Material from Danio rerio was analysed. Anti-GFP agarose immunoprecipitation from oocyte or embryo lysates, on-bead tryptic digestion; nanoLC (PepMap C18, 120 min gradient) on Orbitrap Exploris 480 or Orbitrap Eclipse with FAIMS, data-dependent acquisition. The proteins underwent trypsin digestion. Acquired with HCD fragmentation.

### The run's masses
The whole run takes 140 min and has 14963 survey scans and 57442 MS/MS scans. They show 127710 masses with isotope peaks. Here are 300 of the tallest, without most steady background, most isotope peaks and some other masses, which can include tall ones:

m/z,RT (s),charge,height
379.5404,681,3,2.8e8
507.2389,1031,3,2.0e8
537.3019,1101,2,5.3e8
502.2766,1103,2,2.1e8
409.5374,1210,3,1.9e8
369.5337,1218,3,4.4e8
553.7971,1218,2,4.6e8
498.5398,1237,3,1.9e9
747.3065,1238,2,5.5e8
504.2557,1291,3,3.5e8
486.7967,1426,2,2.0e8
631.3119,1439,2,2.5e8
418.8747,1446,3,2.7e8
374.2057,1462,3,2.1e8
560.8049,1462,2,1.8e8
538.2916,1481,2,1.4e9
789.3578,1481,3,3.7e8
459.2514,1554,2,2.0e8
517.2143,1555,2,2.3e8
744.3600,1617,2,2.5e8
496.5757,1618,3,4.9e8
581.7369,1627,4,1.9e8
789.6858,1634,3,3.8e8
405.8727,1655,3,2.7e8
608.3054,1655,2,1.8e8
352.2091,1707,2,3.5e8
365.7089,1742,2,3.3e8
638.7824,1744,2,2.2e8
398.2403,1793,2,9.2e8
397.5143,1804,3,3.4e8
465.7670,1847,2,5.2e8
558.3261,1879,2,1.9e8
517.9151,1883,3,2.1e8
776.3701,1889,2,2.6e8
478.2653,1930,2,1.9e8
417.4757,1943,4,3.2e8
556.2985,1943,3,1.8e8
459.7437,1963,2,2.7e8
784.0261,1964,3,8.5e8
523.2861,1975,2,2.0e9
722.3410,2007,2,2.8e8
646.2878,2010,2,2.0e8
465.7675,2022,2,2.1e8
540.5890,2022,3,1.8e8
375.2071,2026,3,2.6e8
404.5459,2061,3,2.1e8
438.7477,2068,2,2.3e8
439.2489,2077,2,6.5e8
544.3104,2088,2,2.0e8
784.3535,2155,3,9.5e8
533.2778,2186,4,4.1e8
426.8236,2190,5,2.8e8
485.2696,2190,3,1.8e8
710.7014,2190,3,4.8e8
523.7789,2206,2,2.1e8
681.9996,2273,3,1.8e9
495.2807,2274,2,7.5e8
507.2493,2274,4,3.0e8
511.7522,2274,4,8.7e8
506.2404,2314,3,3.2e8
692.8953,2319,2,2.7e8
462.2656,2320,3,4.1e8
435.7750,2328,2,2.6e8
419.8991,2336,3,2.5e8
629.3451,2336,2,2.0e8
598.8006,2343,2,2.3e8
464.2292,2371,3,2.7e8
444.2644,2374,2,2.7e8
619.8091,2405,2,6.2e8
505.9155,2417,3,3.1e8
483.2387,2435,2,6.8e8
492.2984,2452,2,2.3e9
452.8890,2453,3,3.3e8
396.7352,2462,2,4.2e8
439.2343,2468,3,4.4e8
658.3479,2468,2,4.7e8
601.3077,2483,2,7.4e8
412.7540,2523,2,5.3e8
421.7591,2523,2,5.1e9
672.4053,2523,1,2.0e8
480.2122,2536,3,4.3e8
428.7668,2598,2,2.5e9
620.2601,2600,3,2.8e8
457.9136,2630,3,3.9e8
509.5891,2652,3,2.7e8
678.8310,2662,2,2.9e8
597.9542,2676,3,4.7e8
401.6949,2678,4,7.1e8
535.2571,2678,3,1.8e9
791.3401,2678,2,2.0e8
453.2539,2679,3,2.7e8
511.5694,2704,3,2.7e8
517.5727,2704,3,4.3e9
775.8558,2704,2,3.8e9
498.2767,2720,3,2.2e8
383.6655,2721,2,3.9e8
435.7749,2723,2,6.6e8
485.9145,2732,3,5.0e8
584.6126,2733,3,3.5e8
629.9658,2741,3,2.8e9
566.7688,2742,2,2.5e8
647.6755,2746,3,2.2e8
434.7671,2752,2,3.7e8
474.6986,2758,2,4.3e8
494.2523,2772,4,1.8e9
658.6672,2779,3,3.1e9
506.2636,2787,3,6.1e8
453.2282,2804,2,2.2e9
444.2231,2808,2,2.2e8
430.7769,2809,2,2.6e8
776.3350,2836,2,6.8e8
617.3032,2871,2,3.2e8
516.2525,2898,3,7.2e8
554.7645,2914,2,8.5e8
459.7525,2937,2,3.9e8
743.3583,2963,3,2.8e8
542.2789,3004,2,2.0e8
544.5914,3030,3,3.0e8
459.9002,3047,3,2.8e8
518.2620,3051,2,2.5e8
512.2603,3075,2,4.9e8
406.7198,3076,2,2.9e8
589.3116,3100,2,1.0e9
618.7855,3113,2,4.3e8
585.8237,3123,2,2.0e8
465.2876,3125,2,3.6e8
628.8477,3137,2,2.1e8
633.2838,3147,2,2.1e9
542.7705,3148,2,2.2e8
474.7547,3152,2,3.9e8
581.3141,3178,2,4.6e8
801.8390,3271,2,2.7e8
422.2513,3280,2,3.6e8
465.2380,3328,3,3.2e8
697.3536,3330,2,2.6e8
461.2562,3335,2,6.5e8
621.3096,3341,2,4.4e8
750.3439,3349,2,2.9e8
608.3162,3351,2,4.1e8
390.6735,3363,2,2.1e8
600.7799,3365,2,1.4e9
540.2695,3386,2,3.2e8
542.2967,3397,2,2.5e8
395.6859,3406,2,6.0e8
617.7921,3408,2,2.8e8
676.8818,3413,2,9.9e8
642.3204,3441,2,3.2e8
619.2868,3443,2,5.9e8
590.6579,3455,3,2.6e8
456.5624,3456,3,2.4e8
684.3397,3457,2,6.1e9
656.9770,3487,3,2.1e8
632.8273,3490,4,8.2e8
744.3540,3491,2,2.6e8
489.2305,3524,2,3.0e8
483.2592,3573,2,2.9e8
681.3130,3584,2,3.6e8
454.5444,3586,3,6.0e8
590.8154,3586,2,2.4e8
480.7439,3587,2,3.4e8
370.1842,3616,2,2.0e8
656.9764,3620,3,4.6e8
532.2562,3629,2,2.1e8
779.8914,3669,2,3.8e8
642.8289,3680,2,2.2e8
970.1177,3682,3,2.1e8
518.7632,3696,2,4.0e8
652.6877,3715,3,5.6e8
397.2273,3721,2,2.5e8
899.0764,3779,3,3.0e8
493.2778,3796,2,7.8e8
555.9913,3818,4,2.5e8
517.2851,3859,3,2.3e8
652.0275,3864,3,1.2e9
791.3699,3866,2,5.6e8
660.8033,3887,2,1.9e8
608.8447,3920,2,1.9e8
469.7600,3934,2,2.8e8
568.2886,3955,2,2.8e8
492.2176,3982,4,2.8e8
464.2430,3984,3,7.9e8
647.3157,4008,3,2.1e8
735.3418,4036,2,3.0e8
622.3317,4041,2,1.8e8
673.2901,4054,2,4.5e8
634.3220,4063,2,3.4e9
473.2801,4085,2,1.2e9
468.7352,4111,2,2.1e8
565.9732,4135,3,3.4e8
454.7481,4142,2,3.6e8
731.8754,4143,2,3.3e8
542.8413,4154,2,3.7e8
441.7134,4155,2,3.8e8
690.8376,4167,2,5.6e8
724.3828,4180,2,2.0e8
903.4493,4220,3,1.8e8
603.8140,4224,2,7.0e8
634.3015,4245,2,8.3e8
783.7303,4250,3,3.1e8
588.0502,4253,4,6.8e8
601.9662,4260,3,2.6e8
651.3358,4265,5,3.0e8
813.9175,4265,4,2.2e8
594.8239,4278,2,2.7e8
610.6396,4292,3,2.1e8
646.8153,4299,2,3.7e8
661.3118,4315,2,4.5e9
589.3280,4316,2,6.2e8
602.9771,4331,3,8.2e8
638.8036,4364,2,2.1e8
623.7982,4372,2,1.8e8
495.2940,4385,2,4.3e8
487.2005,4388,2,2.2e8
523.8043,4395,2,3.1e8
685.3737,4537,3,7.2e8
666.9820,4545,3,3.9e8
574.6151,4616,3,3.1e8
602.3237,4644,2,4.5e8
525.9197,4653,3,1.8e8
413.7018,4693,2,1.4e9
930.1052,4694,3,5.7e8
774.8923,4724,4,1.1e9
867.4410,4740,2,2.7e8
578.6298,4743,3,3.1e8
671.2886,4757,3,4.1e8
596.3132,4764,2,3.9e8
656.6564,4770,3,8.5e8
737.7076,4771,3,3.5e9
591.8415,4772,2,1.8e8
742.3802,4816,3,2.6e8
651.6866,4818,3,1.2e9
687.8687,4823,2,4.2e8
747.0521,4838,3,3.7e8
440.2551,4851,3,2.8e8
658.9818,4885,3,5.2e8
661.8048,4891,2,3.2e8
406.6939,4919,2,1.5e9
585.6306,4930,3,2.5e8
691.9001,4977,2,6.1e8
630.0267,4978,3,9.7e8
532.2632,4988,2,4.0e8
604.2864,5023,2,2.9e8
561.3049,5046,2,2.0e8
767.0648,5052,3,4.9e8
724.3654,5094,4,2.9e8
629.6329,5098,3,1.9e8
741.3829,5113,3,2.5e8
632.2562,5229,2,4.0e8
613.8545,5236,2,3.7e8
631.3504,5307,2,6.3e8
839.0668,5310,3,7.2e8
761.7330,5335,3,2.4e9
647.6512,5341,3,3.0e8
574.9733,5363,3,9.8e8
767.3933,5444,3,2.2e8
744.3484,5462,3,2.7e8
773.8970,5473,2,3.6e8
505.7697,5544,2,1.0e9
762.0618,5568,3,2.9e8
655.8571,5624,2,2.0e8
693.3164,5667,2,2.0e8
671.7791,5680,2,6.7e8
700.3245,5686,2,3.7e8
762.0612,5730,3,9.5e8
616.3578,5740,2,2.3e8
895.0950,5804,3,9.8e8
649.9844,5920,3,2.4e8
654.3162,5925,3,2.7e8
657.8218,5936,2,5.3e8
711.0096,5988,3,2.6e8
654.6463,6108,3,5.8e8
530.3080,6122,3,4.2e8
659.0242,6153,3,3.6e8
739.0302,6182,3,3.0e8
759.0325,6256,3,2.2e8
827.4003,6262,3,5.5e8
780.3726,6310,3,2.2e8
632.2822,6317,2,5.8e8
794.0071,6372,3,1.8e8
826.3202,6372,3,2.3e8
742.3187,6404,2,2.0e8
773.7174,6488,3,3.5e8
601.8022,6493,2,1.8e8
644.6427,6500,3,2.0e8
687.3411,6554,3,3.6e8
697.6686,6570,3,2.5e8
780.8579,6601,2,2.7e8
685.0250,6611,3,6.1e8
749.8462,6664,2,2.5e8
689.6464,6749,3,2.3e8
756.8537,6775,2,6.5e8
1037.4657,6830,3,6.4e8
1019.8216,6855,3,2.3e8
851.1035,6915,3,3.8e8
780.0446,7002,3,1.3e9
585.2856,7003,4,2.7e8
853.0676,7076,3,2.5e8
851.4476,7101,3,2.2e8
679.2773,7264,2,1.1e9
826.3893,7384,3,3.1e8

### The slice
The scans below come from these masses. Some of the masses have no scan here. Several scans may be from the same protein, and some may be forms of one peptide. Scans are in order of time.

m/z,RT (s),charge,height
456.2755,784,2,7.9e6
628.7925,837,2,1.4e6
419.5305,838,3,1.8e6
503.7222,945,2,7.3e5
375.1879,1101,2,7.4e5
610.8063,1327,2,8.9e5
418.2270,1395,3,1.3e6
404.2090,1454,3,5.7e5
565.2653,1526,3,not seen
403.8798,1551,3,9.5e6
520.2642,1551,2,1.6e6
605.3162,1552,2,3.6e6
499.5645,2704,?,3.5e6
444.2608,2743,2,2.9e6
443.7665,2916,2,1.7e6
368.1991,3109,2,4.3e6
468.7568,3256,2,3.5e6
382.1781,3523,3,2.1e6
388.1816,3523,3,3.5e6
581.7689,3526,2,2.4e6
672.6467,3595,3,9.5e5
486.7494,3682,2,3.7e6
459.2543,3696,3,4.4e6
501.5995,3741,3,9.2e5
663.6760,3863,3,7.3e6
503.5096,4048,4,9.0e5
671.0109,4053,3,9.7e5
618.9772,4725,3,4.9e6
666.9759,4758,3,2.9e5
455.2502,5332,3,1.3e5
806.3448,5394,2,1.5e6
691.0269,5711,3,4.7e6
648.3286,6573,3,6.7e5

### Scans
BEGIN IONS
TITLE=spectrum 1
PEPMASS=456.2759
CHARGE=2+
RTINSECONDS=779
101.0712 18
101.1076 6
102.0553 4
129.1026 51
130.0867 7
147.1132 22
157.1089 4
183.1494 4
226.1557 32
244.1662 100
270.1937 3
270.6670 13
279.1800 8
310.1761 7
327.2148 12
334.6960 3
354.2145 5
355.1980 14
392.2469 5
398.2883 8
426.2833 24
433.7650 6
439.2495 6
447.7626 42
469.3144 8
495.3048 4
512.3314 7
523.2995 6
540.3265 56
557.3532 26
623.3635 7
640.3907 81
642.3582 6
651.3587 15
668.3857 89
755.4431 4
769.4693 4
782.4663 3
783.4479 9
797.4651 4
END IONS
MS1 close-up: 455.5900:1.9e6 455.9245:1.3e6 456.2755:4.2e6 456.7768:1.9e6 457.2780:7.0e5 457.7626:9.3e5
Proposed peptides:
1. RIGVNQPK, very high, 99%
Peak labels:
- imm Q, 101.0712
- imm K, 101.1076
- y1-H2O+, 129.1026
- y1-NH3+, 130.0867
- y1+, 147.1132
- y2-H2O+, 226.1557
- y2+, 244.1662
- b2+, 270.1937
- b5++, 270.6670
- b3+, 327.2148
- b6++, 334.6960
- y3-H2O+, 354.2145
- y3-NH3+, 355.1980
- a4+, 398.2883
- b4+, 426.2833
- parent-NH3++, 447.7626
- a5+, 512.3314
- b5-NH3+, 523.2995
- b5+, 540.3265
- a6+, 640.3907
- y6+, 642.3582
- b6-NH3+, 651.3587
- b6+, 668.3857
- y7+, 755.4431

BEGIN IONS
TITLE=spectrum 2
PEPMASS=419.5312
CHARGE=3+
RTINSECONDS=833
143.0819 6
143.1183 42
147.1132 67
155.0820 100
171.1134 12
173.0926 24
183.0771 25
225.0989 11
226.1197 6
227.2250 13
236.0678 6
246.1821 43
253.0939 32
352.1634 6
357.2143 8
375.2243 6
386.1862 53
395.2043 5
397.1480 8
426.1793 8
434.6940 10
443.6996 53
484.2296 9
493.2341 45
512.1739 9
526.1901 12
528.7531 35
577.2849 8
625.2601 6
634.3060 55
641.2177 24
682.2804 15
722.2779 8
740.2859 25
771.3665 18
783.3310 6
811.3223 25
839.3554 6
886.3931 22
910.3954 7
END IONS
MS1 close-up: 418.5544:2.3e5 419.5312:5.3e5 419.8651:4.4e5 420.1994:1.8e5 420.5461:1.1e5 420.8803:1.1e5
Proposed peptides:
1. EAAVDHGSDEVK, very high, 99%
Peak labels:
- internal-AA, 143.0819
- internal-AV-CO, 143.1183
- y1+, 147.1132
- internal-AV, 171.1134
- a2+, 173.0926
- b2-H2O+, 183.0771
- internal-DH-CO, 225.0989
- y2+, 246.1821
- internal-DH, 253.0939
- internal-VDH, 352.1634
- y3-H2O+, 357.2143
- y3+, 375.2243
- y7++, 386.1862
- internal-DHGS, 397.1480
- y8-H2O++, 434.6940
- y8++, 443.6996
- y9-H2O++, 484.2296
- y9++, 493.2341
- y10++, 528.7531
- y5+, 577.2849
- y6+, 634.3060
- y7+, 771.3665
- y8+, 886.3931

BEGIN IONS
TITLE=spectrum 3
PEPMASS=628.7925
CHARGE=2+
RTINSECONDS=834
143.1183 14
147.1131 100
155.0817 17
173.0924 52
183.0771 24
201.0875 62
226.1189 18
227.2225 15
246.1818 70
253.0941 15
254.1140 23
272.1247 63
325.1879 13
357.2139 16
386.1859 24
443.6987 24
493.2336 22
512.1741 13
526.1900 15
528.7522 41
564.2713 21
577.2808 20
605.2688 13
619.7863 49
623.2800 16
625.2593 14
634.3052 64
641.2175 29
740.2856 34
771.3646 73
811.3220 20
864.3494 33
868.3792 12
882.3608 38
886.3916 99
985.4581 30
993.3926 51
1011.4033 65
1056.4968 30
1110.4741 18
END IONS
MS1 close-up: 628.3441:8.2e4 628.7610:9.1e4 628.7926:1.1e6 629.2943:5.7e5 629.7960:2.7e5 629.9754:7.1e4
Same neutral mass as scan 2, at another charge and at about the same time. Shared peaks include scan 2's y5+, y6+, y7+, y7++, y8+, y8++, y9++ and y10++.
Proposed peptides:
1. EAAVDHGSDEVK, very high, 99%
Peak labels:
- y1+, 147.1131
- a2+, 173.0924
- b2-H2O+, 183.0771
- b2+, 201.0875
- y2+, 246.1818
- internal-DH, 253.0941
- b3-H2O+, 254.1140
- b3+, 272.1247
- y3-H2O+, 357.2139
- y7++, 386.1859
- y8++, 443.6987
- y9++, 493.2336
- y10++, 528.7522
- y11++, 564.2713
- y5+, 577.2808
- b6-H2O+, 605.2688
- parent-H2O++, 619.7863
- b6+, 623.2800
- y6+, 634.3052
- y7+, 771.3646
- b9-H2O+, 864.3494
- y8-H2O+, 868.3792
- b9+, 882.3608
- y8+, 886.3916
- y9+, 985.4581
- b10-H2O+, 993.3926
- b10+, 1011.4033
- y10+, 1056.4968
- b11+, 1110.4741

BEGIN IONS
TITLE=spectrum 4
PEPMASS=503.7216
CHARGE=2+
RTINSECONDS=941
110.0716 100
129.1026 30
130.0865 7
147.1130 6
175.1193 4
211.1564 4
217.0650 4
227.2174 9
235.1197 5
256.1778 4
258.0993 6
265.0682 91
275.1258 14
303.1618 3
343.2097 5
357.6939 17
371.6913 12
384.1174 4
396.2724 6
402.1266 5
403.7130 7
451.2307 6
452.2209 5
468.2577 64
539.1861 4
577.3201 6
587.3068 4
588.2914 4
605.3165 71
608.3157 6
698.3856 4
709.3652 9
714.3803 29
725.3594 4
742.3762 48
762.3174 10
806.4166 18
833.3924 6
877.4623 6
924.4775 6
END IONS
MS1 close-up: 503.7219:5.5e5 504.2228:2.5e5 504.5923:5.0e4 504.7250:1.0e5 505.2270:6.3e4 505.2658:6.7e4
Proposed peptides:
1. RVPDHHPC[+45.9877], high, 90%
Peak labels:
- imm H, 110.0716
- internal-HP, 235.1197
- b2+, 256.1778
- y2+, 265.0682
- internal-HH, 275.1258
- b5++, 303.1618
- b6++, 371.6913
- y3-H2O+, 384.1174
- y3+, 402.1266
- b4-NH3+, 451.2307
- b4+, 468.2577
- y4+, 539.1861
- a5+, 577.3201
- b5-H2O+, 587.3068
- b5-NH3+, 588.2914
- b5+, 605.3165
- a6+, 714.3803
- b6+, 742.3762

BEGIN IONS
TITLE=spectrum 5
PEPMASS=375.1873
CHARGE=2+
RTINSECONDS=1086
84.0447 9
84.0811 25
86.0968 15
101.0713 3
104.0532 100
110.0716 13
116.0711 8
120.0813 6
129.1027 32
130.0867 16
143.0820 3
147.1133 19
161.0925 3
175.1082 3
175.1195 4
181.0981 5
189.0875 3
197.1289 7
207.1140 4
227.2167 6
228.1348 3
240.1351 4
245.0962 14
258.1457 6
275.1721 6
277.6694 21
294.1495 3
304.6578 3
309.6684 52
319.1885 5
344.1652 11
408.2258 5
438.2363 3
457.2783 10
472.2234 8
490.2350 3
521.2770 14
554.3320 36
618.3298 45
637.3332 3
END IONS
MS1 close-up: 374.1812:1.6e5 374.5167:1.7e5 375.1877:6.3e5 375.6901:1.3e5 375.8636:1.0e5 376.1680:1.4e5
Proposed peptides: unknown

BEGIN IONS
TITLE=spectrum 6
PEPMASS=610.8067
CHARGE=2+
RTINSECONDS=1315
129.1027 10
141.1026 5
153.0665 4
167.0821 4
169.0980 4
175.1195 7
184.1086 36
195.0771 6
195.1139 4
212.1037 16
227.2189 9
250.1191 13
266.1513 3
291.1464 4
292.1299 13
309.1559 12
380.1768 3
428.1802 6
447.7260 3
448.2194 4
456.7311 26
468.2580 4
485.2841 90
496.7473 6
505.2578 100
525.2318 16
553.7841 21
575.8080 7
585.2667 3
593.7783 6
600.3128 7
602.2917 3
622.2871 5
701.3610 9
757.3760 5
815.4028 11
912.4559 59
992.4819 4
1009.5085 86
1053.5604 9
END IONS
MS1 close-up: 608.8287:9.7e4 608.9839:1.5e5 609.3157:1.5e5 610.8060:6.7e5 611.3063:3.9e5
Proposed peptides:
1. NPPPNTDPNVR, very high, 99%
Peak labels:
- y1+, 175.1195
- a2+, 184.1086
- b2-NH3+, 195.0771
- internal-PP, 195.1139
- b2+, 212.1037
- b3-H2O+, 291.1464
- b3-NH3+, 292.1299
- b3+, 309.1559
- internal-PNTD, 428.1802
- y8-H2O++, 447.7260
- y8-NH3++, 448.2194
- y8++, 456.7311
- y4-NH3+, 468.2580
- y4+, 485.2841
- y9-NH3++, 496.7473
- y9++, 505.2578
- internal-PPNTD, 525.2318
- y10++, 553.7841
- y5+, 600.3128
- parent-NH3++, 602.2917
- internal-PPPNTD, 622.2871
- y6+, 701.3610
- y7+, 815.4028
- y8+, 912.4559
- y9-NH3+, 992.4819
- y9+, 1009.5085

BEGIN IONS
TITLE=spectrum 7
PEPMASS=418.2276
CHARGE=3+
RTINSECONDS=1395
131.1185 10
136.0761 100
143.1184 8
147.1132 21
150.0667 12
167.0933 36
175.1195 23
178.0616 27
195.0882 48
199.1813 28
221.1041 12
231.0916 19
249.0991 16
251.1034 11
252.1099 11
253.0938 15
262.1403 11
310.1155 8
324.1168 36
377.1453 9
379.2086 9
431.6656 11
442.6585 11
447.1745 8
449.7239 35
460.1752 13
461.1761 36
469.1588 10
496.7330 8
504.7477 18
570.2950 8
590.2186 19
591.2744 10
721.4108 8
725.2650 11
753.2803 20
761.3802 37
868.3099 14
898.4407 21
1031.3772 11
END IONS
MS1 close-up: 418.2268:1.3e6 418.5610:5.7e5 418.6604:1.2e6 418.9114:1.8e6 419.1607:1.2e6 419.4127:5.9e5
Proposed peptides:
1. LLQHGLNTNDK, very high, 99%
Peak labels:
- y1+, 147.1132
- a2+, 199.1813
- y2+, 262.1403
- internal-LQH, 379.2086
- y8++, 449.7239
- y9-H2O++, 504.7477
- y10++, 570.2950
- y5+, 591.2744
- y7+, 761.3802
- y8+, 898.4407

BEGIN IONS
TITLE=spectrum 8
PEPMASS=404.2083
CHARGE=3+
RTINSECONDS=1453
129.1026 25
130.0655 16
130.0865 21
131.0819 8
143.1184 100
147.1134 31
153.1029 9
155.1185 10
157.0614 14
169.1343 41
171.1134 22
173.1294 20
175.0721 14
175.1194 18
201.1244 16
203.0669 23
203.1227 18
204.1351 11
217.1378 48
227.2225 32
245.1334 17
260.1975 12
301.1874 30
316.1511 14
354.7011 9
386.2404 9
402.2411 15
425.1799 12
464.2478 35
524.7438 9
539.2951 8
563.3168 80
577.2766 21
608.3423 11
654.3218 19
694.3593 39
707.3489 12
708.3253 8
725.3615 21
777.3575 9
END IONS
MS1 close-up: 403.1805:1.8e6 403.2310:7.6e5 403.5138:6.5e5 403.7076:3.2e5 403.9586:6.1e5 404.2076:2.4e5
Proposed peptides:
1. AVSDLAN[Deamidated]HTPGK, very high, 99%
Peak labels:
- y1-H2O+, 129.1026
- y1-NH3+, 130.0865
- a2+, 143.1184
- y1+, 147.1134
- b2-H2O+, 153.1029
- b2+, 171.1134
- y2+, 204.1351
- y3+, 301.1874
- internal-SDL, 316.1511
- internal-AN[Deamidated]HT, 425.1799
- y5+, 539.2951
- y6+, 654.3218
- y7-H2O+, 707.3489
- y7+, 725.3615

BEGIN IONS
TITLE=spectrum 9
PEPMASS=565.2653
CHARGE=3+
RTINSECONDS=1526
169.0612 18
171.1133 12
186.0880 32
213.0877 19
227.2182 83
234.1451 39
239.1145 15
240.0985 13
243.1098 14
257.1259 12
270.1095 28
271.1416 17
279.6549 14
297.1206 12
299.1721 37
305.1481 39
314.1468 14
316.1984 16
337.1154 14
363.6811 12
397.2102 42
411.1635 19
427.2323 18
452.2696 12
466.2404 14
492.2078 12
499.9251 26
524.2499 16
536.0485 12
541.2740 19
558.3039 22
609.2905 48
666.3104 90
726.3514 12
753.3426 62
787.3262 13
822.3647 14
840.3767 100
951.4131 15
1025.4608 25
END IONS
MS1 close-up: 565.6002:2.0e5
Proposed peptides:
1. LGQQNQGQSSGPDYSK, very high, 99%
Peak labels:
- b2+, 171.1133
- internal-GQ, 186.0880
- internal-PD, 213.0877
- y2+, 234.1451
- internal-QN, 243.1098
- internal-QQ, 257.1259
- internal-GPD, 270.1095
- b3+, 299.1721
- y5++, 305.1481
- internal-GQQ, 314.1468
- y3+, 397.2102
- b4+, 427.2323
- b5-NH3+, 524.2499
- b5+, 541.2740
- y5+, 609.2905
- y6+, 666.3104
- b7+, 726.3514
- y7+, 753.3426
- y8-H2O+, 822.3647
- y8+, 840.3767
- y9-NH3+, 951.4131
- y10+, 1025.4608

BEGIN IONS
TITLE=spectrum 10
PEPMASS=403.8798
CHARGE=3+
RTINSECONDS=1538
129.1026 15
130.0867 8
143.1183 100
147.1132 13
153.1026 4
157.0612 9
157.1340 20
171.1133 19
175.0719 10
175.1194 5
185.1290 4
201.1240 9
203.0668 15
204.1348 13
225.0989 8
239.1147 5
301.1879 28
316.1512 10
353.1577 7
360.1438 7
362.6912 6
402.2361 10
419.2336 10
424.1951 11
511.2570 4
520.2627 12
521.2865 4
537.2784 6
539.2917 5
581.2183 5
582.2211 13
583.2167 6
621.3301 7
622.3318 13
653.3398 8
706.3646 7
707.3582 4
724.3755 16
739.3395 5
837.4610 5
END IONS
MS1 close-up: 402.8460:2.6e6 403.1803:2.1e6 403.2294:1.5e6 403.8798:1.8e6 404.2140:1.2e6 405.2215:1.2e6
Relative to scan 8, this peptide measures about 0.99 Da lighter. The peaks in common include scan 8's b2+, y1+, y2+, y3+ and y5+. Moved by the same mass: that scan's y6+ to 653.3398, y7+ to 724.3755.
Proposed peptides:
1. AVSDLANHTPGK, very high, 99%
Peak labels:
- y1-H2O+, 129.1026
- y1-NH3+, 130.0867
- a2+, 143.1183
- y1+, 147.1132
- b2-H2O+, 153.1026
- internal-LA-CO, 157.1340
- b2+, 171.1133
- internal-SD-CO, 175.0719
- internal-LA, 185.1290
- internal-SD, 203.0668
- y2+, 204.1348
- internal-HT, 239.1147
- y3+, 301.1879
- internal-SDL, 316.1512
- internal-NHT, 353.1577
- y7++, 362.6912
- y4+, 402.2361
- y8++, 419.2336
- internal-ANHT, 424.1951
- y10-H2O++, 511.2570
- y10++, 520.2627
- y5-H2O+, 521.2865
- y5+, 539.2917
- y6+, 653.3398
- y7-H2O+, 706.3646
- y7+, 724.3755
- y8+, 837.4610

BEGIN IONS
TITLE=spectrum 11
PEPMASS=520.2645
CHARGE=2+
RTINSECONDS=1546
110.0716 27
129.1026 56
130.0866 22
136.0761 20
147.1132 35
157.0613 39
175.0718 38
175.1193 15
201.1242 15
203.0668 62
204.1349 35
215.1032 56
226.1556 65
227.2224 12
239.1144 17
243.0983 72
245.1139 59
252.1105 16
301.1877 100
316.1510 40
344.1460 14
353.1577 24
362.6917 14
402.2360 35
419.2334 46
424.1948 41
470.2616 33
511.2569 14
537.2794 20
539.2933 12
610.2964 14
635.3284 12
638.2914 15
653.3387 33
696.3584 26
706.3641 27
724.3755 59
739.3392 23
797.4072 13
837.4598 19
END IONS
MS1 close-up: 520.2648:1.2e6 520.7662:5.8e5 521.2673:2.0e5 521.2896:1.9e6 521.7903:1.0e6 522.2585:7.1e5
Relative to scan 10, this peptide measures about 170.10 Da lighter. The two peak together, so the shorter may have broken off the longer in the ion source. The peaks in common include that scan's y3+, y4+, y5+, y6+, y7+, y7++, y8+ and y8++.
Proposed peptides:
1. SDLANHTPGK, very high, 99%
Peak labels:
- imm H, 110.0716
- y1-H2O+, 129.1026
- y1-NH3+, 130.0866
- y1+, 147.1132
- a2+, 175.0718
- b2+, 203.0668
- y2+, 204.1349
- internal-HT, 239.1144
- internal-NH, 252.1105
- y3+, 301.1877
- b3+, 316.1510
- internal-NHT, 353.1577
- y7++, 362.6917
- y4+, 402.2360
- y8++, 419.2334
- internal-ANHT, 424.1948
- parent-H2O++, 511.2569
- y5+, 539.2933
- a6+, 610.2964
- y6-H2O+, 635.3284
- b6+, 638.2914
- y6+, 653.3387
- y7-H2O+, 706.3641
- y7+, 724.3755
- b7+, 739.3392
- y8+, 837.4598

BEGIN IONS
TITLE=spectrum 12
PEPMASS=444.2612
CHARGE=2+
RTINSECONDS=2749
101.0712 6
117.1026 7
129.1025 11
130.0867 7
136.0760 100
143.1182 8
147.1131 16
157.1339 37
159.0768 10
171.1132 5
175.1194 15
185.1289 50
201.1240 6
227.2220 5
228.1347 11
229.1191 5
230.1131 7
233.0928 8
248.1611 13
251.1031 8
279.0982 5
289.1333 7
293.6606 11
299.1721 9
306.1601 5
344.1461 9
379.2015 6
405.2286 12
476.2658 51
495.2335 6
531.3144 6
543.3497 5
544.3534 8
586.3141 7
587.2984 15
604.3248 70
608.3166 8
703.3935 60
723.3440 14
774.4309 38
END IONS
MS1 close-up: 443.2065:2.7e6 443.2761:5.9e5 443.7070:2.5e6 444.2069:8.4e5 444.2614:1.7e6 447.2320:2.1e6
Proposed peptides:
1. LAVQAVMR, very high, 99%
Peak labels:
- imm Q, 101.0712
- internal-AV-CO, 143.1182
- a2+, 157.1339
- internal-AV, 171.1132
- y1+, 175.1194
- b2+, 185.1289
- internal-VQ, 228.1347
- y2-NH3+, 289.1333
- internal-AVQ, 299.1721
- y2+, 306.1601
- y7-NH3++, 379.2015
- y3+, 405.2286
- y4+, 476.2658
- y5-NH3+, 587.2984
- y5+, 604.3248
- y6+, 703.3935
- y7+, 774.4309

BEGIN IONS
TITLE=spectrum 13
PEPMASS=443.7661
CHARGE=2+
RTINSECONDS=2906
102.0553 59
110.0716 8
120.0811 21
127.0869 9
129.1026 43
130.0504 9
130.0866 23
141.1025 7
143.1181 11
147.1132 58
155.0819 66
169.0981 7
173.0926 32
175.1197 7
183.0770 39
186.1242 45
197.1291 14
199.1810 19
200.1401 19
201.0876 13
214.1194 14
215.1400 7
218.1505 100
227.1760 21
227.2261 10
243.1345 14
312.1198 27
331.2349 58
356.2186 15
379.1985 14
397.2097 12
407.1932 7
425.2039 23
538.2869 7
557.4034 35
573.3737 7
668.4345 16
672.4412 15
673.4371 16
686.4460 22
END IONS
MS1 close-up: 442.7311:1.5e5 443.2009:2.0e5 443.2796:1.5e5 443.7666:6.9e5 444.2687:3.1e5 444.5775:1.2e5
Proposed peptides:
1. EAELLIAK, very high, 99%
Peak labels:
- a1+, 102.0553
- y1-H2O+, 129.1026
- y1-NH3+, 130.0866
- y1+, 147.1132
- a2+, 173.0926
- b2-H2O+, 183.0770
- internal-LL-CO, 199.1810
- y2-H2O+, 200.1401
- b2+, 201.0876
- internal-EL-CO, 215.1400
- y2+, 218.1505
- internal-LL, 227.1760
- internal-EL, 243.1345
- b3-H2O+, 312.1198
- y3+, 331.2349
- internal-ELL, 356.2186
- b4-H2O+, 425.2039
- b5-H2O+, 538.2869
- y5+, 557.4034
- y6-H2O+, 668.4345
- y6+, 686.4460

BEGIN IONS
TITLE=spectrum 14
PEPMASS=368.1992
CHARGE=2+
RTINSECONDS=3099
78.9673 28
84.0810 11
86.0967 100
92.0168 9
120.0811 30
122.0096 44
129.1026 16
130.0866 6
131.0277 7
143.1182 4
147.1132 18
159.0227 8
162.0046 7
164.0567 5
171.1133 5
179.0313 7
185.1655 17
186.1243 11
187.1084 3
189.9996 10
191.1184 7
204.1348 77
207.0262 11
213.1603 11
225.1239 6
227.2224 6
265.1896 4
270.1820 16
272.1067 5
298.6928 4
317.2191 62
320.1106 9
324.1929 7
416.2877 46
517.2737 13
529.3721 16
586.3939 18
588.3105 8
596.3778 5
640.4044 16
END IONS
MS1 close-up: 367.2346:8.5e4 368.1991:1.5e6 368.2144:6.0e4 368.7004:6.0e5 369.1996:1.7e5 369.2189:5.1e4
Proposed peptides:
1. C[+45.9877]GLVIGK, high, 90%
Peak labels:
- imm K-NH3, 84.0810
- imm L/I, 86.0967
- a1+, 122.0096
- y1-H2O+, 129.1026
- y1-NH3+, 130.0866
- internal-GL-CO, 143.1182
- y1+, 147.1132
- internal-GL, 171.1133
- a2+, 179.0313
- internal-LV-CO, 185.1655
- y2-H2O+, 186.1243
- y2-NH3+, 187.1084
- y2+, 204.1348
- b2+, 207.0262
- internal-LV, 213.1603
- y5++, 265.1896
- internal-GLV, 270.1820
- y3+, 317.2191
- b3+, 320.1106
- y4+, 416.2877
- y5+, 529.3721
- y6+, 586.3939

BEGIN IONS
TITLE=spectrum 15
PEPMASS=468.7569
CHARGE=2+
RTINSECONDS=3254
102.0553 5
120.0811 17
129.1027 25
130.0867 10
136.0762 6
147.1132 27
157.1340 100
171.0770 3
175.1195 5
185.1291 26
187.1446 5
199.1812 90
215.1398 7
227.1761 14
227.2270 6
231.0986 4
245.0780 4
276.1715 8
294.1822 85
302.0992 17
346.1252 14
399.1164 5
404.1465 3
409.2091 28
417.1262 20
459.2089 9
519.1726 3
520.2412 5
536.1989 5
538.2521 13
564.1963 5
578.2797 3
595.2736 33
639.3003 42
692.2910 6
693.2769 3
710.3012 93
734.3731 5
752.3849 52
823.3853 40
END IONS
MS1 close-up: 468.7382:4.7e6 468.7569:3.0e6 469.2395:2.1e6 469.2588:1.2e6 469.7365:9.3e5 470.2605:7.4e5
Proposed peptides:
1. AIITEDFK, very high, 99%
Peak labels:
- imm E, 102.0553
- imm F, 120.0811
- y1-H2O+, 129.1027
- y1-NH3+, 130.0867
- y1+, 147.1132
- a2+, 157.1340
- b2+, 185.1291
- internal-IT-CO, 187.1446
- internal-II-CO, 199.1812
- internal-IT, 215.1398
- internal-II, 227.1761
- internal-TE, 231.0986
- internal-ED, 245.0780
- y2-H2O+, 276.1715
- y2+, 294.1822
- internal-TED, 346.1252
- y3+, 409.2091
- internal-ITED, 459.2089
- y4-H2O+, 520.2412
- y4+, 538.2521
- y5+, 639.3003
- y6-H2O+, 734.3731
- y6+, 752.3849

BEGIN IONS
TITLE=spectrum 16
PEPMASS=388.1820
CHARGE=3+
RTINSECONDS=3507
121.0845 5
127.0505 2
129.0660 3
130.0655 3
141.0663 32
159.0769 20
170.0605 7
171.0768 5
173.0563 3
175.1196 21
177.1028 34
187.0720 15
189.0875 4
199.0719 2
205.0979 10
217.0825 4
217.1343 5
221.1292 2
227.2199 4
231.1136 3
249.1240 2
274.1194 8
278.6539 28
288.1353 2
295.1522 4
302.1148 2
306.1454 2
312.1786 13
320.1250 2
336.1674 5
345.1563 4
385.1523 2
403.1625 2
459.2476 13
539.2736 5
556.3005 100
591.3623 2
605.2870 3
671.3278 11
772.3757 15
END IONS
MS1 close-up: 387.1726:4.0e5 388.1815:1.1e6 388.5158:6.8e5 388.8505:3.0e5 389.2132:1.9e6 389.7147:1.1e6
Proposed peptides:
1. ADGFTDPFHR, very high, 99%
Peak labels:
- a2+, 159.0769
- internal-DG, 173.0563
- y1+, 175.1196
- internal-GF-CO, 177.1028
- b2+, 187.0720
- internal-TD-CO, 189.0875
- internal-TD-H2O, 199.0719
- internal-GF, 205.0979
- internal-TD, 217.0825
- internal-FT-CO, 221.1292
- internal-FT-H2O, 231.1136
- internal-FT, 249.1240
- y4++, 278.6539
- internal-GFT-H2O, 288.1353
- y2-NH3+, 295.1522
- internal-GFT, 306.1454
- y2+, 312.1786
- internal-DGF, 320.1250
- y5++, 336.1674
- y3+, 459.2476
- y4-NH3+, 539.2736
- y4+, 556.3005
- y5+, 671.3278
- y6+, 772.3757

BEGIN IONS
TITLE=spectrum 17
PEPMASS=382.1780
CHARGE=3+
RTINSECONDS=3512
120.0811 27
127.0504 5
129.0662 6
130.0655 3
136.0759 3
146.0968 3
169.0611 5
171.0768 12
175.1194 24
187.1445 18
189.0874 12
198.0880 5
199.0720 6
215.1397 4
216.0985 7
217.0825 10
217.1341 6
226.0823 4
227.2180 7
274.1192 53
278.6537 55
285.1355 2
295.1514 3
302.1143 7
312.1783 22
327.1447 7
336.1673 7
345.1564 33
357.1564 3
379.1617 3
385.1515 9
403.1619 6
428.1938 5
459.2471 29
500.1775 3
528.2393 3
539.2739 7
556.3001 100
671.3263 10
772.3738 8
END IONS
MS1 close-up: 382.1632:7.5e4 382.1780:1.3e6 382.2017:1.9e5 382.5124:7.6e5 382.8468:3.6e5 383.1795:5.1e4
Compared with scan 16, this peptide measures about 18.01 Da lighter. The peaks in common include scan 16's y1+, y2+, y3+, y4+, y4++, y5+, y5++ and y6+. Shifted by that mass: scan 16's b2+ to 169.0611.
Proposed peptides:
1. AD[Dehydrated]GFTDPFHR, high, 85%
Peak labels:
- imm F, 120.0811
- b2+, 169.0611
- y1+, 175.1194
- internal-TD-CO, 189.0874
- a3+, 198.0880
- internal-TD-H2O, 199.0720
- internal-TD, 217.0825
- b3+, 226.0823
- y4++, 278.6537
- internal-FH, 285.1355
- y2-NH3+, 295.1514
- internal-D[Dehydrated]GF, 302.1143
- y2+, 312.1783
- y5++, 336.1673
- internal-D[Dehydrated]GFT, 403.1619
- y3+, 459.2471
- y9-H2O++, 528.2393
- y4-NH3+, 539.2739
- y4+, 556.3001
- y5+, 671.3263
- y6+, 772.3738

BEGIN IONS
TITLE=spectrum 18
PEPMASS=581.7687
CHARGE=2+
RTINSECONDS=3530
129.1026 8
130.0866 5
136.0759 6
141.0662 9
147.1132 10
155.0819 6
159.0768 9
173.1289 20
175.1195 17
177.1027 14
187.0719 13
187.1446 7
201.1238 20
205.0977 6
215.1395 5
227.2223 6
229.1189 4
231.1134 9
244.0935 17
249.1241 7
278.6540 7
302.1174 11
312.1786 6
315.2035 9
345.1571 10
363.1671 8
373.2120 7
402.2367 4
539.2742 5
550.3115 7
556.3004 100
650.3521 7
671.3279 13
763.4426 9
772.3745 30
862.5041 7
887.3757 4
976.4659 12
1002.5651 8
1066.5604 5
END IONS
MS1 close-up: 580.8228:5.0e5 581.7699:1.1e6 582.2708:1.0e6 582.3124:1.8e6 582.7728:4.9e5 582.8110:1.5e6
The same neutral mass as scan 16, at another charge and at about the same time. The peaks in common include scan 16's b2+, y1+, y2+, y4+, y5+ and y6+.
Proposed peptides:
1. ADGFTDPFHR, very high, 99%
Peak labels:
- a2+, 159.0768
- y1+, 175.1195
- internal-GF-CO, 177.1027
- b2+, 187.0719
- internal-GF, 205.0977
- internal-FT-H2O, 231.1134
- b3+, 244.0935
- internal-FT, 249.1241
- y2+, 312.1786
- y4-NH3+, 539.2742
- y4+, 556.3004
- y5+, 671.3279
- y6+, 772.3745
- y8+, 976.4659

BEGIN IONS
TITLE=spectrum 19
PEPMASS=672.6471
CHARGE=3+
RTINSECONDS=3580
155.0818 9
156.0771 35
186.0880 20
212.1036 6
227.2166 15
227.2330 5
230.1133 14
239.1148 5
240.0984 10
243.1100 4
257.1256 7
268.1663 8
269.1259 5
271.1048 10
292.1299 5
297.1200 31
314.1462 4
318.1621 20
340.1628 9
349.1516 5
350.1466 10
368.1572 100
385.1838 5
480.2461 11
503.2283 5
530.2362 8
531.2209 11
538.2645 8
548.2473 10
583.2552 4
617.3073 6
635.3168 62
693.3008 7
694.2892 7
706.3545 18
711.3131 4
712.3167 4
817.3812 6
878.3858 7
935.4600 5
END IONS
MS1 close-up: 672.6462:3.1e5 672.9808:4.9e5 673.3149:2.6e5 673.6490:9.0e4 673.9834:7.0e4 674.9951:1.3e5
Proposed peptides:
1. QQGAYYGQGQTQAPGLPDH, very high, 99%
Peak labels:
- internal-PG, 155.0818
- y1+, 156.0771
- internal-QG, 186.0880
- internal-QT-H2O, 212.1036
- internal-QT, 230.1133
- b2-H2O+, 239.1148
- b2-NH3+, 240.0984
- internal-GQG, 243.1100
- b2+, 257.1256
- internal-PGL, 268.1663
- y2+, 271.1048
- internal-GAY, 292.1299
- b3-NH3+, 297.1200
- b3+, 314.1462
- y6++, 318.1621
- internal-YGQ, 349.1516
- y3-H2O+, 350.1466
- y3+, 368.1572
- b4+, 385.1838
- internal-PGLPD, 480.2461
- b5-H2O+, 530.2362
- b5-NH3+, 531.2209
- y5+, 538.2645
- b5+, 548.2473
- y6-H2O+, 617.3073
- y6+, 635.3168
- b6-H2O+, 693.3008
- b6-NH3+, 694.2892
- y7+, 706.3545
- b6+, 711.3131
- y8-NH3+, 817.3812
- b8-H2O+, 878.3858
- y9+, 935.4600

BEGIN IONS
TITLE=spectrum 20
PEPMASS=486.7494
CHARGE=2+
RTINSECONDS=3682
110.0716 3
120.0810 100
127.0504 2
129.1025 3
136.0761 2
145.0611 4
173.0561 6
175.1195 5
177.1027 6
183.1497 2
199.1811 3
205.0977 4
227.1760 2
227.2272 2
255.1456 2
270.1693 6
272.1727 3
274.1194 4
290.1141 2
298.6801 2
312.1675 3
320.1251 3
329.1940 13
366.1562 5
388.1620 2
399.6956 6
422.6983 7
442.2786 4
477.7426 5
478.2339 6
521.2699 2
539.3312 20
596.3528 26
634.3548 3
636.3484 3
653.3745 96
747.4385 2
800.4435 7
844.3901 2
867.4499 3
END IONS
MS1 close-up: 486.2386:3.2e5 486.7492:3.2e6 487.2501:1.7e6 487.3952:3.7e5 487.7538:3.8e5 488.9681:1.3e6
Proposed peptides:
1. DGFGGPLGPR, very high, 99%
Peak labels:
- imm F, 120.0810
- a2+, 145.0611
- b2+, 173.0561
- y1+, 175.1195
- internal-GF-CO, 177.1027
- internal-GF, 205.0977
- y2-NH3+, 255.1456
- y5++, 270.1693
- y2+, 272.1727
- y6++, 298.6801
- y3-NH3+, 312.1675
- b3+, 320.1251
- y3+, 329.1940
- y4+, 442.2786
- parent-H2O++, 477.7426
- parent-NH3++, 478.2339
- y5+, 539.3312
- y6+, 596.3528
- y7-NH3+, 636.3484
- y7+, 653.3745
- y8+, 800.4435

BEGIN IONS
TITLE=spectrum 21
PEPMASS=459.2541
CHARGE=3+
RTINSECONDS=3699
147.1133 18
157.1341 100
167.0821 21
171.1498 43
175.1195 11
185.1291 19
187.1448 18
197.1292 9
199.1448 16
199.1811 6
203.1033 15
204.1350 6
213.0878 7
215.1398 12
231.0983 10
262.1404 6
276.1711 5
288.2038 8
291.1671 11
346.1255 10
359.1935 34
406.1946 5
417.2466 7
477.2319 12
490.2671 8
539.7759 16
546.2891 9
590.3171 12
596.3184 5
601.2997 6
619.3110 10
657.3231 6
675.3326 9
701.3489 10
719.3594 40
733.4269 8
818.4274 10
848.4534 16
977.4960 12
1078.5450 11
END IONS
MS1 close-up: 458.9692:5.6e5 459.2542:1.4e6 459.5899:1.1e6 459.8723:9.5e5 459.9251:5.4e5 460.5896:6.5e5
Against scan 15, this peptide measures about 439.24 Da heavier. Recurring here: scan 15's b2+ and y1+. Shifted by that mass: that scan's y2+ to 733.4269 (y6+ here), y3+ to 848.4534 (y7+ here), y4+ to 977.4960 (y8+ here), y5+ to 1078.5450 (y9+ here).
Proposed peptides:
1. AIITEDFKVPDK, very high, 99%
Peak labels:
- y1+, 147.1133
- a2+, 157.1341
- b2+, 185.1291
- internal-IT-CO, 187.1448
- internal-VP, 197.1292
- internal-TE-CO, 203.1033
- internal-PD, 213.0878
- internal-IT, 215.1398
- internal-TE, 231.0983
- y2+, 262.1404
- internal-FK, 276.1711
- internal-TED, 346.1255
- y3+, 359.1935
- internal-DFKV, 490.2671
- y9++, 539.7759
- y10++, 596.3184
- y6+, 733.4269
- y7+, 848.4534
- y8+, 977.4960
- y9+, 1078.5450

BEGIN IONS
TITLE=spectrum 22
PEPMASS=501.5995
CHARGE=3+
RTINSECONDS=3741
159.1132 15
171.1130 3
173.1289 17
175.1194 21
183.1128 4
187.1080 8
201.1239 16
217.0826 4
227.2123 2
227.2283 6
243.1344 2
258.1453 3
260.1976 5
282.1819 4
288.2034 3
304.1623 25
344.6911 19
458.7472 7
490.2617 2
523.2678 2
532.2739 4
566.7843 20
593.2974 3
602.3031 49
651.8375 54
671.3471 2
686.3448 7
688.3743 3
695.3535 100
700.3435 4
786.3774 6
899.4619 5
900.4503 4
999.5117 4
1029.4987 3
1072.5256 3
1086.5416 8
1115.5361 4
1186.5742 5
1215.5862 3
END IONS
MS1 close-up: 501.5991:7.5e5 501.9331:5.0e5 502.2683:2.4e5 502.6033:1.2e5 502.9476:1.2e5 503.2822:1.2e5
Proposed peptides:
1. ISVASEIDRVEER, very high, 99%
Peak labels:
- internal-SV-CO, 159.1132
- internal-VA, 171.1130
- a2+, 173.1289
- y1+, 175.1194
- b2-H2O+, 183.1128
- internal-SV, 187.1080
- b2+, 201.1239
- internal-SE, 217.0826
- internal-EI, 243.1344
- internal-SVA, 258.1453
- b3-H2O+, 282.1819
- y2+, 304.1623
- y5++, 344.6911
- y7++, 458.7472
- y8++, 523.2678
- y4+, 532.2739
- y9++, 566.7843
- y10-H2O++, 593.2974
- y10++, 602.3031
- y11++, 651.8375
- y5-NH3+, 671.3471
- y12-H2O++, 686.3448
- y5+, 688.3743
- y12++, 695.3535
- y6-NH3+, 786.3774
- y7-NH3+, 899.4619
- y9-NH3+, 1115.5361
- y10-NH3+, 1186.5742

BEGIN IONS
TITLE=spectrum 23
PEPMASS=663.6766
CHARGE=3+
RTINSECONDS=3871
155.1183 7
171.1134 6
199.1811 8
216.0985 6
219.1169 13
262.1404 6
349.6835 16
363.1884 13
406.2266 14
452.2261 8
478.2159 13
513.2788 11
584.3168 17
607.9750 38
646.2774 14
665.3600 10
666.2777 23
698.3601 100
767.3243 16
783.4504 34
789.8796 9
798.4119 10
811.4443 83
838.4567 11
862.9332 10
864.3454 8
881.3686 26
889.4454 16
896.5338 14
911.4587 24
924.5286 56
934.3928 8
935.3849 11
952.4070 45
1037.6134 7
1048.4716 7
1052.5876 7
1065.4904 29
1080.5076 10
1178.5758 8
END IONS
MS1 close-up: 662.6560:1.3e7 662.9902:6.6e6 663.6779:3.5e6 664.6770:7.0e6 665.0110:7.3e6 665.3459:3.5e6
Proposed peptides:
1. RIENANILIANTGMDTDK, very high, 99%
Peak labels:
- internal-NT, 216.0985
- y2+, 262.1404
- b6++, 349.6835
- y3+, 363.1884
- b7++, 406.2266
- y4+, 478.2159
- b4+, 513.2788
- b5+, 584.3168
- y6+, 666.2777
- b6+, 698.3601
- y7+, 767.3243
- a7+, 783.4504
- b7+, 811.4443
- y8-NH3+, 864.3454
- y8+, 881.3686
- a8+, 896.5338
- b8+, 924.5286
- y9-H2O+, 934.3928
- y9-NH3+, 935.3849
- y9+, 952.4070
- b9+, 1037.6134
- y10-NH3+, 1048.4716
- y10+, 1065.4904
- y11+, 1178.5758

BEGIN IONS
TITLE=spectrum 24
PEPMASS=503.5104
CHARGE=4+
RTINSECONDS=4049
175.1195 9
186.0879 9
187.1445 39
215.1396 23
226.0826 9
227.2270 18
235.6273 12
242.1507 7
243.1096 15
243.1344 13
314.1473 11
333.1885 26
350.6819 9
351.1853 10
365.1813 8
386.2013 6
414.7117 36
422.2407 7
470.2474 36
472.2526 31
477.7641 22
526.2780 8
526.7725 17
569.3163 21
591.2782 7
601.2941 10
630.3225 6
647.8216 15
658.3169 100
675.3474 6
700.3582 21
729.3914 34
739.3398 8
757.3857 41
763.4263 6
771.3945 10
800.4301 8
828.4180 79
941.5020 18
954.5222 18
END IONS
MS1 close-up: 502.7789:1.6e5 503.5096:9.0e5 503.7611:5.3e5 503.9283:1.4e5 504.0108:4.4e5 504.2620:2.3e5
Proposed peptides:
1. RSLDEGVANQLGAMVHGTR, very high, 99%
Peak labels:
- y1+, 175.1195
- internal-AN, 186.0879
- y4++, 235.6273
- internal-QL, 242.1507
- internal-NQ, 243.1096
- internal-ANQ, 314.1473
- y3+, 333.1885
- y6++, 350.6819
- y7++, 386.2013
- b8++, 414.7117
- y4+, 470.2474
- b4+, 472.2526
- y10-H2O++, 526.2780
- y10-NH3++, 526.7725
- y5+, 569.3163
- b5+, 601.2941
- a6+, 630.3225
- b13-NH3++, 647.8216
- b6+, 658.3169
- y6+, 700.3582
- a7+, 729.3914
- b7+, 757.3857
- y7+, 771.3945
- a8+, 800.4301
- b8+, 828.4180
- y9+, 941.5020

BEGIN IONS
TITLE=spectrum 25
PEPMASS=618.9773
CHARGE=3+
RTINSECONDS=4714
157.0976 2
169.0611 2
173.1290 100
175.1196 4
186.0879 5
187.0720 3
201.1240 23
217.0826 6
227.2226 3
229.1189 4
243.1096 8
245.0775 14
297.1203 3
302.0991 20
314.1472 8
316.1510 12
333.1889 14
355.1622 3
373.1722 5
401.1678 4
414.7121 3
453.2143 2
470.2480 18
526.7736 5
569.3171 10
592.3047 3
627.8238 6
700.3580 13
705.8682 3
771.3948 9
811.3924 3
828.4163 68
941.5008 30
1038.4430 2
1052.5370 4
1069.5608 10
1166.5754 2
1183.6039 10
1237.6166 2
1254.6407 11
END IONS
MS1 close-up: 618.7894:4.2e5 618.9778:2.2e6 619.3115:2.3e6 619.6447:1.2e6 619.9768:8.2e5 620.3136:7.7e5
Relative to scan 24, the neutral mass is about 156.10 Da lighter. The peaks in common include scan 24's y1+, y3+, y4+, y5+, y6+, y7+ and y9+. Shifted by that mass: that scan's b4+ to 316.1510 (b3+ here).
Proposed peptides:
1. SLDEGVANQLGAMVHGTR, very high, 99%
Peak labels:
- internal-GV, 157.0976
- internal-EG-H2O, 169.0611
- a2+, 173.1290
- y1+, 175.1196
- internal-AN, 186.0879
- internal-EG, 187.0720
- b2+, 201.1240
- internal-DE-CO, 217.0826
- internal-LD, 229.1189
- internal-NQ, 243.1096
- internal-DE, 245.0775
- internal-DEG, 302.0991
- internal-ANQ, 314.1472
- b3+, 316.1510
- y3+, 333.1889
- internal-DEGV, 401.1678
- y8++, 414.7121
- y4+, 470.2480
- y10-NH3++, 526.7736
- y5+, 569.3171
- y11++, 592.3047
- y12++, 627.8238
- y6+, 700.3580
- y14++, 705.8682
- y7+, 771.3948
- y8-NH3+, 811.3924
- y8+, 828.4163
- y9+, 941.5008
- y10-NH3+, 1052.5370
- y10+, 1069.5608
- y11-NH3+, 1166.5754
- y11+, 1183.6039
- y12-NH3+, 1237.6166
- y12+, 1254.6407

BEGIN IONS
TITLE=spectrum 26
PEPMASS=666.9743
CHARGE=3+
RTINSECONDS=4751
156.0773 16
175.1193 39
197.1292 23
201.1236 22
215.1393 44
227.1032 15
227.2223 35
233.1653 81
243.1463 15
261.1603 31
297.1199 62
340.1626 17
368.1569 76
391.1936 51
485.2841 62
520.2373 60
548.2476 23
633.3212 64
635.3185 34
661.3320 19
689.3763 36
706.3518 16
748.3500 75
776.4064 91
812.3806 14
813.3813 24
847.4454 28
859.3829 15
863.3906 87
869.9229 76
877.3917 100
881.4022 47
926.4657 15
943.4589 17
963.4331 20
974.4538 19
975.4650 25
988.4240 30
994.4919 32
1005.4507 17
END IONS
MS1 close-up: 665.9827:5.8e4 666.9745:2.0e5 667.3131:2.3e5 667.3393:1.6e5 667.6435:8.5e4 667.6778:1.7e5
Compared with scan 19, the neutral mass is about 17.02 Da lighter. The peaks in common include that scan's y1+, y6+ and y7+. Shifted by that mass: scan 19's b3+ to 297.1199, b4+ to 368.1569.
Proposed peptides:
1. [Gln->pyro-Glu]-QQGAYYGQGQTQAPGLPDH, high, 90%
Peak labels:
- y1+, 156.0773
- b3+, 297.1199
- a4+, 340.1626
- b4+, 368.1569
- y6+, 635.3185
- y7+, 706.3518

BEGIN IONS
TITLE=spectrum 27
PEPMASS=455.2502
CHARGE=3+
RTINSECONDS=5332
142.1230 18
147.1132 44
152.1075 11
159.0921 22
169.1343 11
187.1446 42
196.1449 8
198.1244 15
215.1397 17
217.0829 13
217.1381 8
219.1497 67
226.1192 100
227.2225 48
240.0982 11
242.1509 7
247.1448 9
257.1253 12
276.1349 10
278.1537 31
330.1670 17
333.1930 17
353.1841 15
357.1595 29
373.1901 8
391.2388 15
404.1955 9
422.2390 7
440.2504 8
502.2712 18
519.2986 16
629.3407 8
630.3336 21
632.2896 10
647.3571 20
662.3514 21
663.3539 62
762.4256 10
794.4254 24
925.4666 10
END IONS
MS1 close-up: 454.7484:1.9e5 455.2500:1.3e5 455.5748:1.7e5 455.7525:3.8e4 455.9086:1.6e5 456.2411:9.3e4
Proposed peptides: none found

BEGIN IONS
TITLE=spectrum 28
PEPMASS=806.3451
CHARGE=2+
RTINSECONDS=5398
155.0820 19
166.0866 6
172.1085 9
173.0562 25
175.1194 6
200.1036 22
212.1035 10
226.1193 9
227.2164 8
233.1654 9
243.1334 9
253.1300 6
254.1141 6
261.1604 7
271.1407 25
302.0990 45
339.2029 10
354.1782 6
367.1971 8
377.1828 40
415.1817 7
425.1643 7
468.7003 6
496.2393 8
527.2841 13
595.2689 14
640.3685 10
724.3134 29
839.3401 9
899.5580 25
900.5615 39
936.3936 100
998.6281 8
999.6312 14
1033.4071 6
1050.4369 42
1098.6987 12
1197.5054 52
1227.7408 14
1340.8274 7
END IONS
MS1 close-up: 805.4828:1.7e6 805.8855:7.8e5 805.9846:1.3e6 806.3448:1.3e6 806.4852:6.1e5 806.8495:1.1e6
Proposed peptides:
1. GDEIFNPDEGIC[+45.9877]TR, high, 90%
Peak labels:
- b2+, 173.0562
- y1+, 175.1194
- internal-NP, 212.1035
- internal-IF-CO, 233.1654
- internal-EI, 243.1334
- internal-IF, 261.1604
- b3+, 302.0990
- b4+, 415.1817
- y3+, 425.1643
- y8++, 468.7003
- y5+, 595.2689
- y6+, 724.3134
- y7+, 839.3401
- y8+, 936.3936
- y9-NH3+, 1033.4071
- y9+, 1050.4369
- y10+, 1197.5054

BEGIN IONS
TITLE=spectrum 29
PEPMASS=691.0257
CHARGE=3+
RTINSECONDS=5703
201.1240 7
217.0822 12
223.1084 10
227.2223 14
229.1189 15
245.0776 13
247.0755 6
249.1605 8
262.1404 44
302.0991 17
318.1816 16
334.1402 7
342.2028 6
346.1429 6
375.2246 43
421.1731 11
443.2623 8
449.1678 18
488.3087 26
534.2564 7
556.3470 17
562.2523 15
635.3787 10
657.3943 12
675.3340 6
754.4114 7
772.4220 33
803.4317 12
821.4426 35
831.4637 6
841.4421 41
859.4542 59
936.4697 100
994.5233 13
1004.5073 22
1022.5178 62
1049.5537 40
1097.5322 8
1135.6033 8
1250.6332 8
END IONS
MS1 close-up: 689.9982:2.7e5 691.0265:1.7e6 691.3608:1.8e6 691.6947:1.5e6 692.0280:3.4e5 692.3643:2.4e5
Proposed peptides:
1. KLGGSLTDSYLDEGFLLDK, very high, 99%
Peak labels:
- internal-SL, 201.1240
- internal-TD, 217.0822
- internal-LD, 229.1189
- internal-DE, 245.0776
- y2+, 262.1404
- internal-DEG, 302.0991
- internal-GFL, 318.1816
- internal-EGF, 334.1402
- internal-LLD, 342.2028
- y3+, 375.2246
- b5+, 443.2623
- internal-DEGF, 449.1678
- y4+, 488.3087
- b6+, 556.3470
- y5+, 635.3787
- b7+, 657.3943
- b8-H2O+, 754.4114
- b8+, 772.4220
- y7-H2O+, 803.4317
- y7+, 821.4426
- a9+, 831.4637
- b9-H2O+, 841.4421
- b9+, 859.4542
- y8+, 936.4697
- a10+, 994.5233
- b10-H2O+, 1004.5073
- b10+, 1022.5178
- y9+, 1049.5537
- b11+, 1135.6033
- b12+, 1250.6332

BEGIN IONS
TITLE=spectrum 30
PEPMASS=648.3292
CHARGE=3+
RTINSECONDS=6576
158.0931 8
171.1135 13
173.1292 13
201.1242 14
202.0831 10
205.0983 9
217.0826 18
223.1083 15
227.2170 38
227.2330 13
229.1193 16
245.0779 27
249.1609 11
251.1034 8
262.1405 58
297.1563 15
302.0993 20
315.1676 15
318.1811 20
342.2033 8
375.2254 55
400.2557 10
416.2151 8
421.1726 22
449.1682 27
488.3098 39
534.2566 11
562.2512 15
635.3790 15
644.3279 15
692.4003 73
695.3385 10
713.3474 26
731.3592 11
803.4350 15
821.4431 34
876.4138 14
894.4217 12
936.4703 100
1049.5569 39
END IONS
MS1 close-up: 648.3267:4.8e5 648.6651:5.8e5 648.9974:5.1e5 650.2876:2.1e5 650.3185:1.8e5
Against scan 29, the neutral mass is about 128.09 Da lighter. The peaks in common include scan 29's y2+, y3+, y4+, y5+, y7+, y8+ and y9+. Shifted by that mass: scan 29's b5+ to 315.1676 (b4+ here), b8+ to 644.3279 (b7+ here), b9+ to 731.3592 (b8+ here), b10+ to 894.4217 (b9+ here).
Proposed peptides:
1. LGGSLTDSYLDEGFLLDK, very high, 99%
Peak labels:
- b2+, 171.1135
- internal-SL-CO, 173.1292
- internal-SL, 201.1242
- internal-GGS, 202.0831
- internal-GF, 205.0983
- internal-TD, 217.0826
- internal-SY-CO, 223.1083
- internal-LD, 229.1193
- internal-DE, 245.0779
- internal-SY, 251.1034
- y2+, 262.1405
- b4-H2O+, 297.1563
- internal-DEG, 302.0993
- b4+, 315.1676
- internal-GFL, 318.1811
- internal-LLD, 342.2033
- y3+, 375.2254
- internal-DEGF, 449.1682
- y4+, 488.3098
- y5+, 635.3790
- b7+, 644.3279
- y6+, 692.4003
- b8-H2O+, 713.3474
- b8+, 731.3592
- y7-H2O+, 803.4350
- y7+, 821.4431
- b9-H2O+, 876.4138
- b9+, 894.4217
- y8+, 936.4703
- y9+, 1049.5569

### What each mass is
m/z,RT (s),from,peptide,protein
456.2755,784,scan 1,RIGVNQPK,cct2
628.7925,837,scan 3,EAAVDHGSDEVK,cct2
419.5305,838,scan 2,EAAVDHGSDEVK,cct2
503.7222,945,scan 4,RVPDHHPC[+45.9877],cct2
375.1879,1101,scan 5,no label,-
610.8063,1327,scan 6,NPPPNTDPNVR,fubp3
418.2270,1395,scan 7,LLQHGLNTNDK,ipo9
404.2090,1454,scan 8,AVSDLAN[Deamidated]HTPGK,cct2
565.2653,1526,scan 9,LGQQNQGQSSGPDYSK,fubp3
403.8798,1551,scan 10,AVSDLANHTPGK,cct2
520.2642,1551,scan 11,SDLANHTPGK,cct2
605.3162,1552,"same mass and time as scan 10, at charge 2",AVSDLANHTPGK,cct2
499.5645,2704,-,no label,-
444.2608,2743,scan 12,LAVQAVMR,cct2
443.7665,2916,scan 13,EAELLIAK,cct2
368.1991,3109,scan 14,C[+45.9877]GLVIGK,fubp3
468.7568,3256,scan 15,AIITEDFK,fubp3
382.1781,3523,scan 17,AD[Dehydrated]GFTDPFHR,fubp3
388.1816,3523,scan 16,ADGFTDPFHR,fubp3
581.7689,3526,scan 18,ADGFTDPFHR,fubp3
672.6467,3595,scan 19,QQGAYYGQGQTQAPGLPDH,fubp3
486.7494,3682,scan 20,DGFGGPLGPR,fubp3
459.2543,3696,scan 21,AIITEDFKVPDK,fubp3
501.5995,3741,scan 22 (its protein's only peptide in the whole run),ISVASEIDRVEER,ccdc167 (rests on one peptide)
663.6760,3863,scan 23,RIENANILIANTGMDTDK,cct2
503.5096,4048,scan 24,RSLDEGVANQLGAMVHGTR,fubp3
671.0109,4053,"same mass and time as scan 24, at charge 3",RSLDEGVANQLGAMVHGTR,fubp3
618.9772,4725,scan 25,SLDEGVANQLGAMVHGTR,fubp3
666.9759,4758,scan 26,[Gln->pyro-Glu]-QQGAYYGQGQTQAPGLPDH,fubp3
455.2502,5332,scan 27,no label,-
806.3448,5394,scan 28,GDEIFNPDEGIC[+45.9877]TR,ipo9
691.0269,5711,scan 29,KLGGSLTDSYLDEGFLLDK,cct2
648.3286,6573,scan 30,LGGSLTDSYLDEGFLLDK,cct2

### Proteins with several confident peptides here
- Scans 1, 2, 3, 4, 8, 10, 11, 12, 13, 23, 29 and 30: 10 peptides of T-complex protein 1 subunit beta (cct2, Q6PBW6). These scans cover residues 112-119, 143-154, 182-189, 204-248, 420-431 and 528-535 of its 535 residues.
- Scans 6, 9, 14, 15, 16, 17, 18, 19, 20, 21, 24, 25 and 26: 10 peptides of Far upstream element-binding protein 3 (fubp3, Q5RKQ3). These scans cover residues 21-30, 63-93, 333-342, 371-377, 398-408, 504-519 and 554-572 of its 572 residues.
- Scans 7 and 28: 2 peptides of Importin-9 (ipo9, Q6PCR2). These scans cover residues 868-878 and 887-900 of its 1043 residues.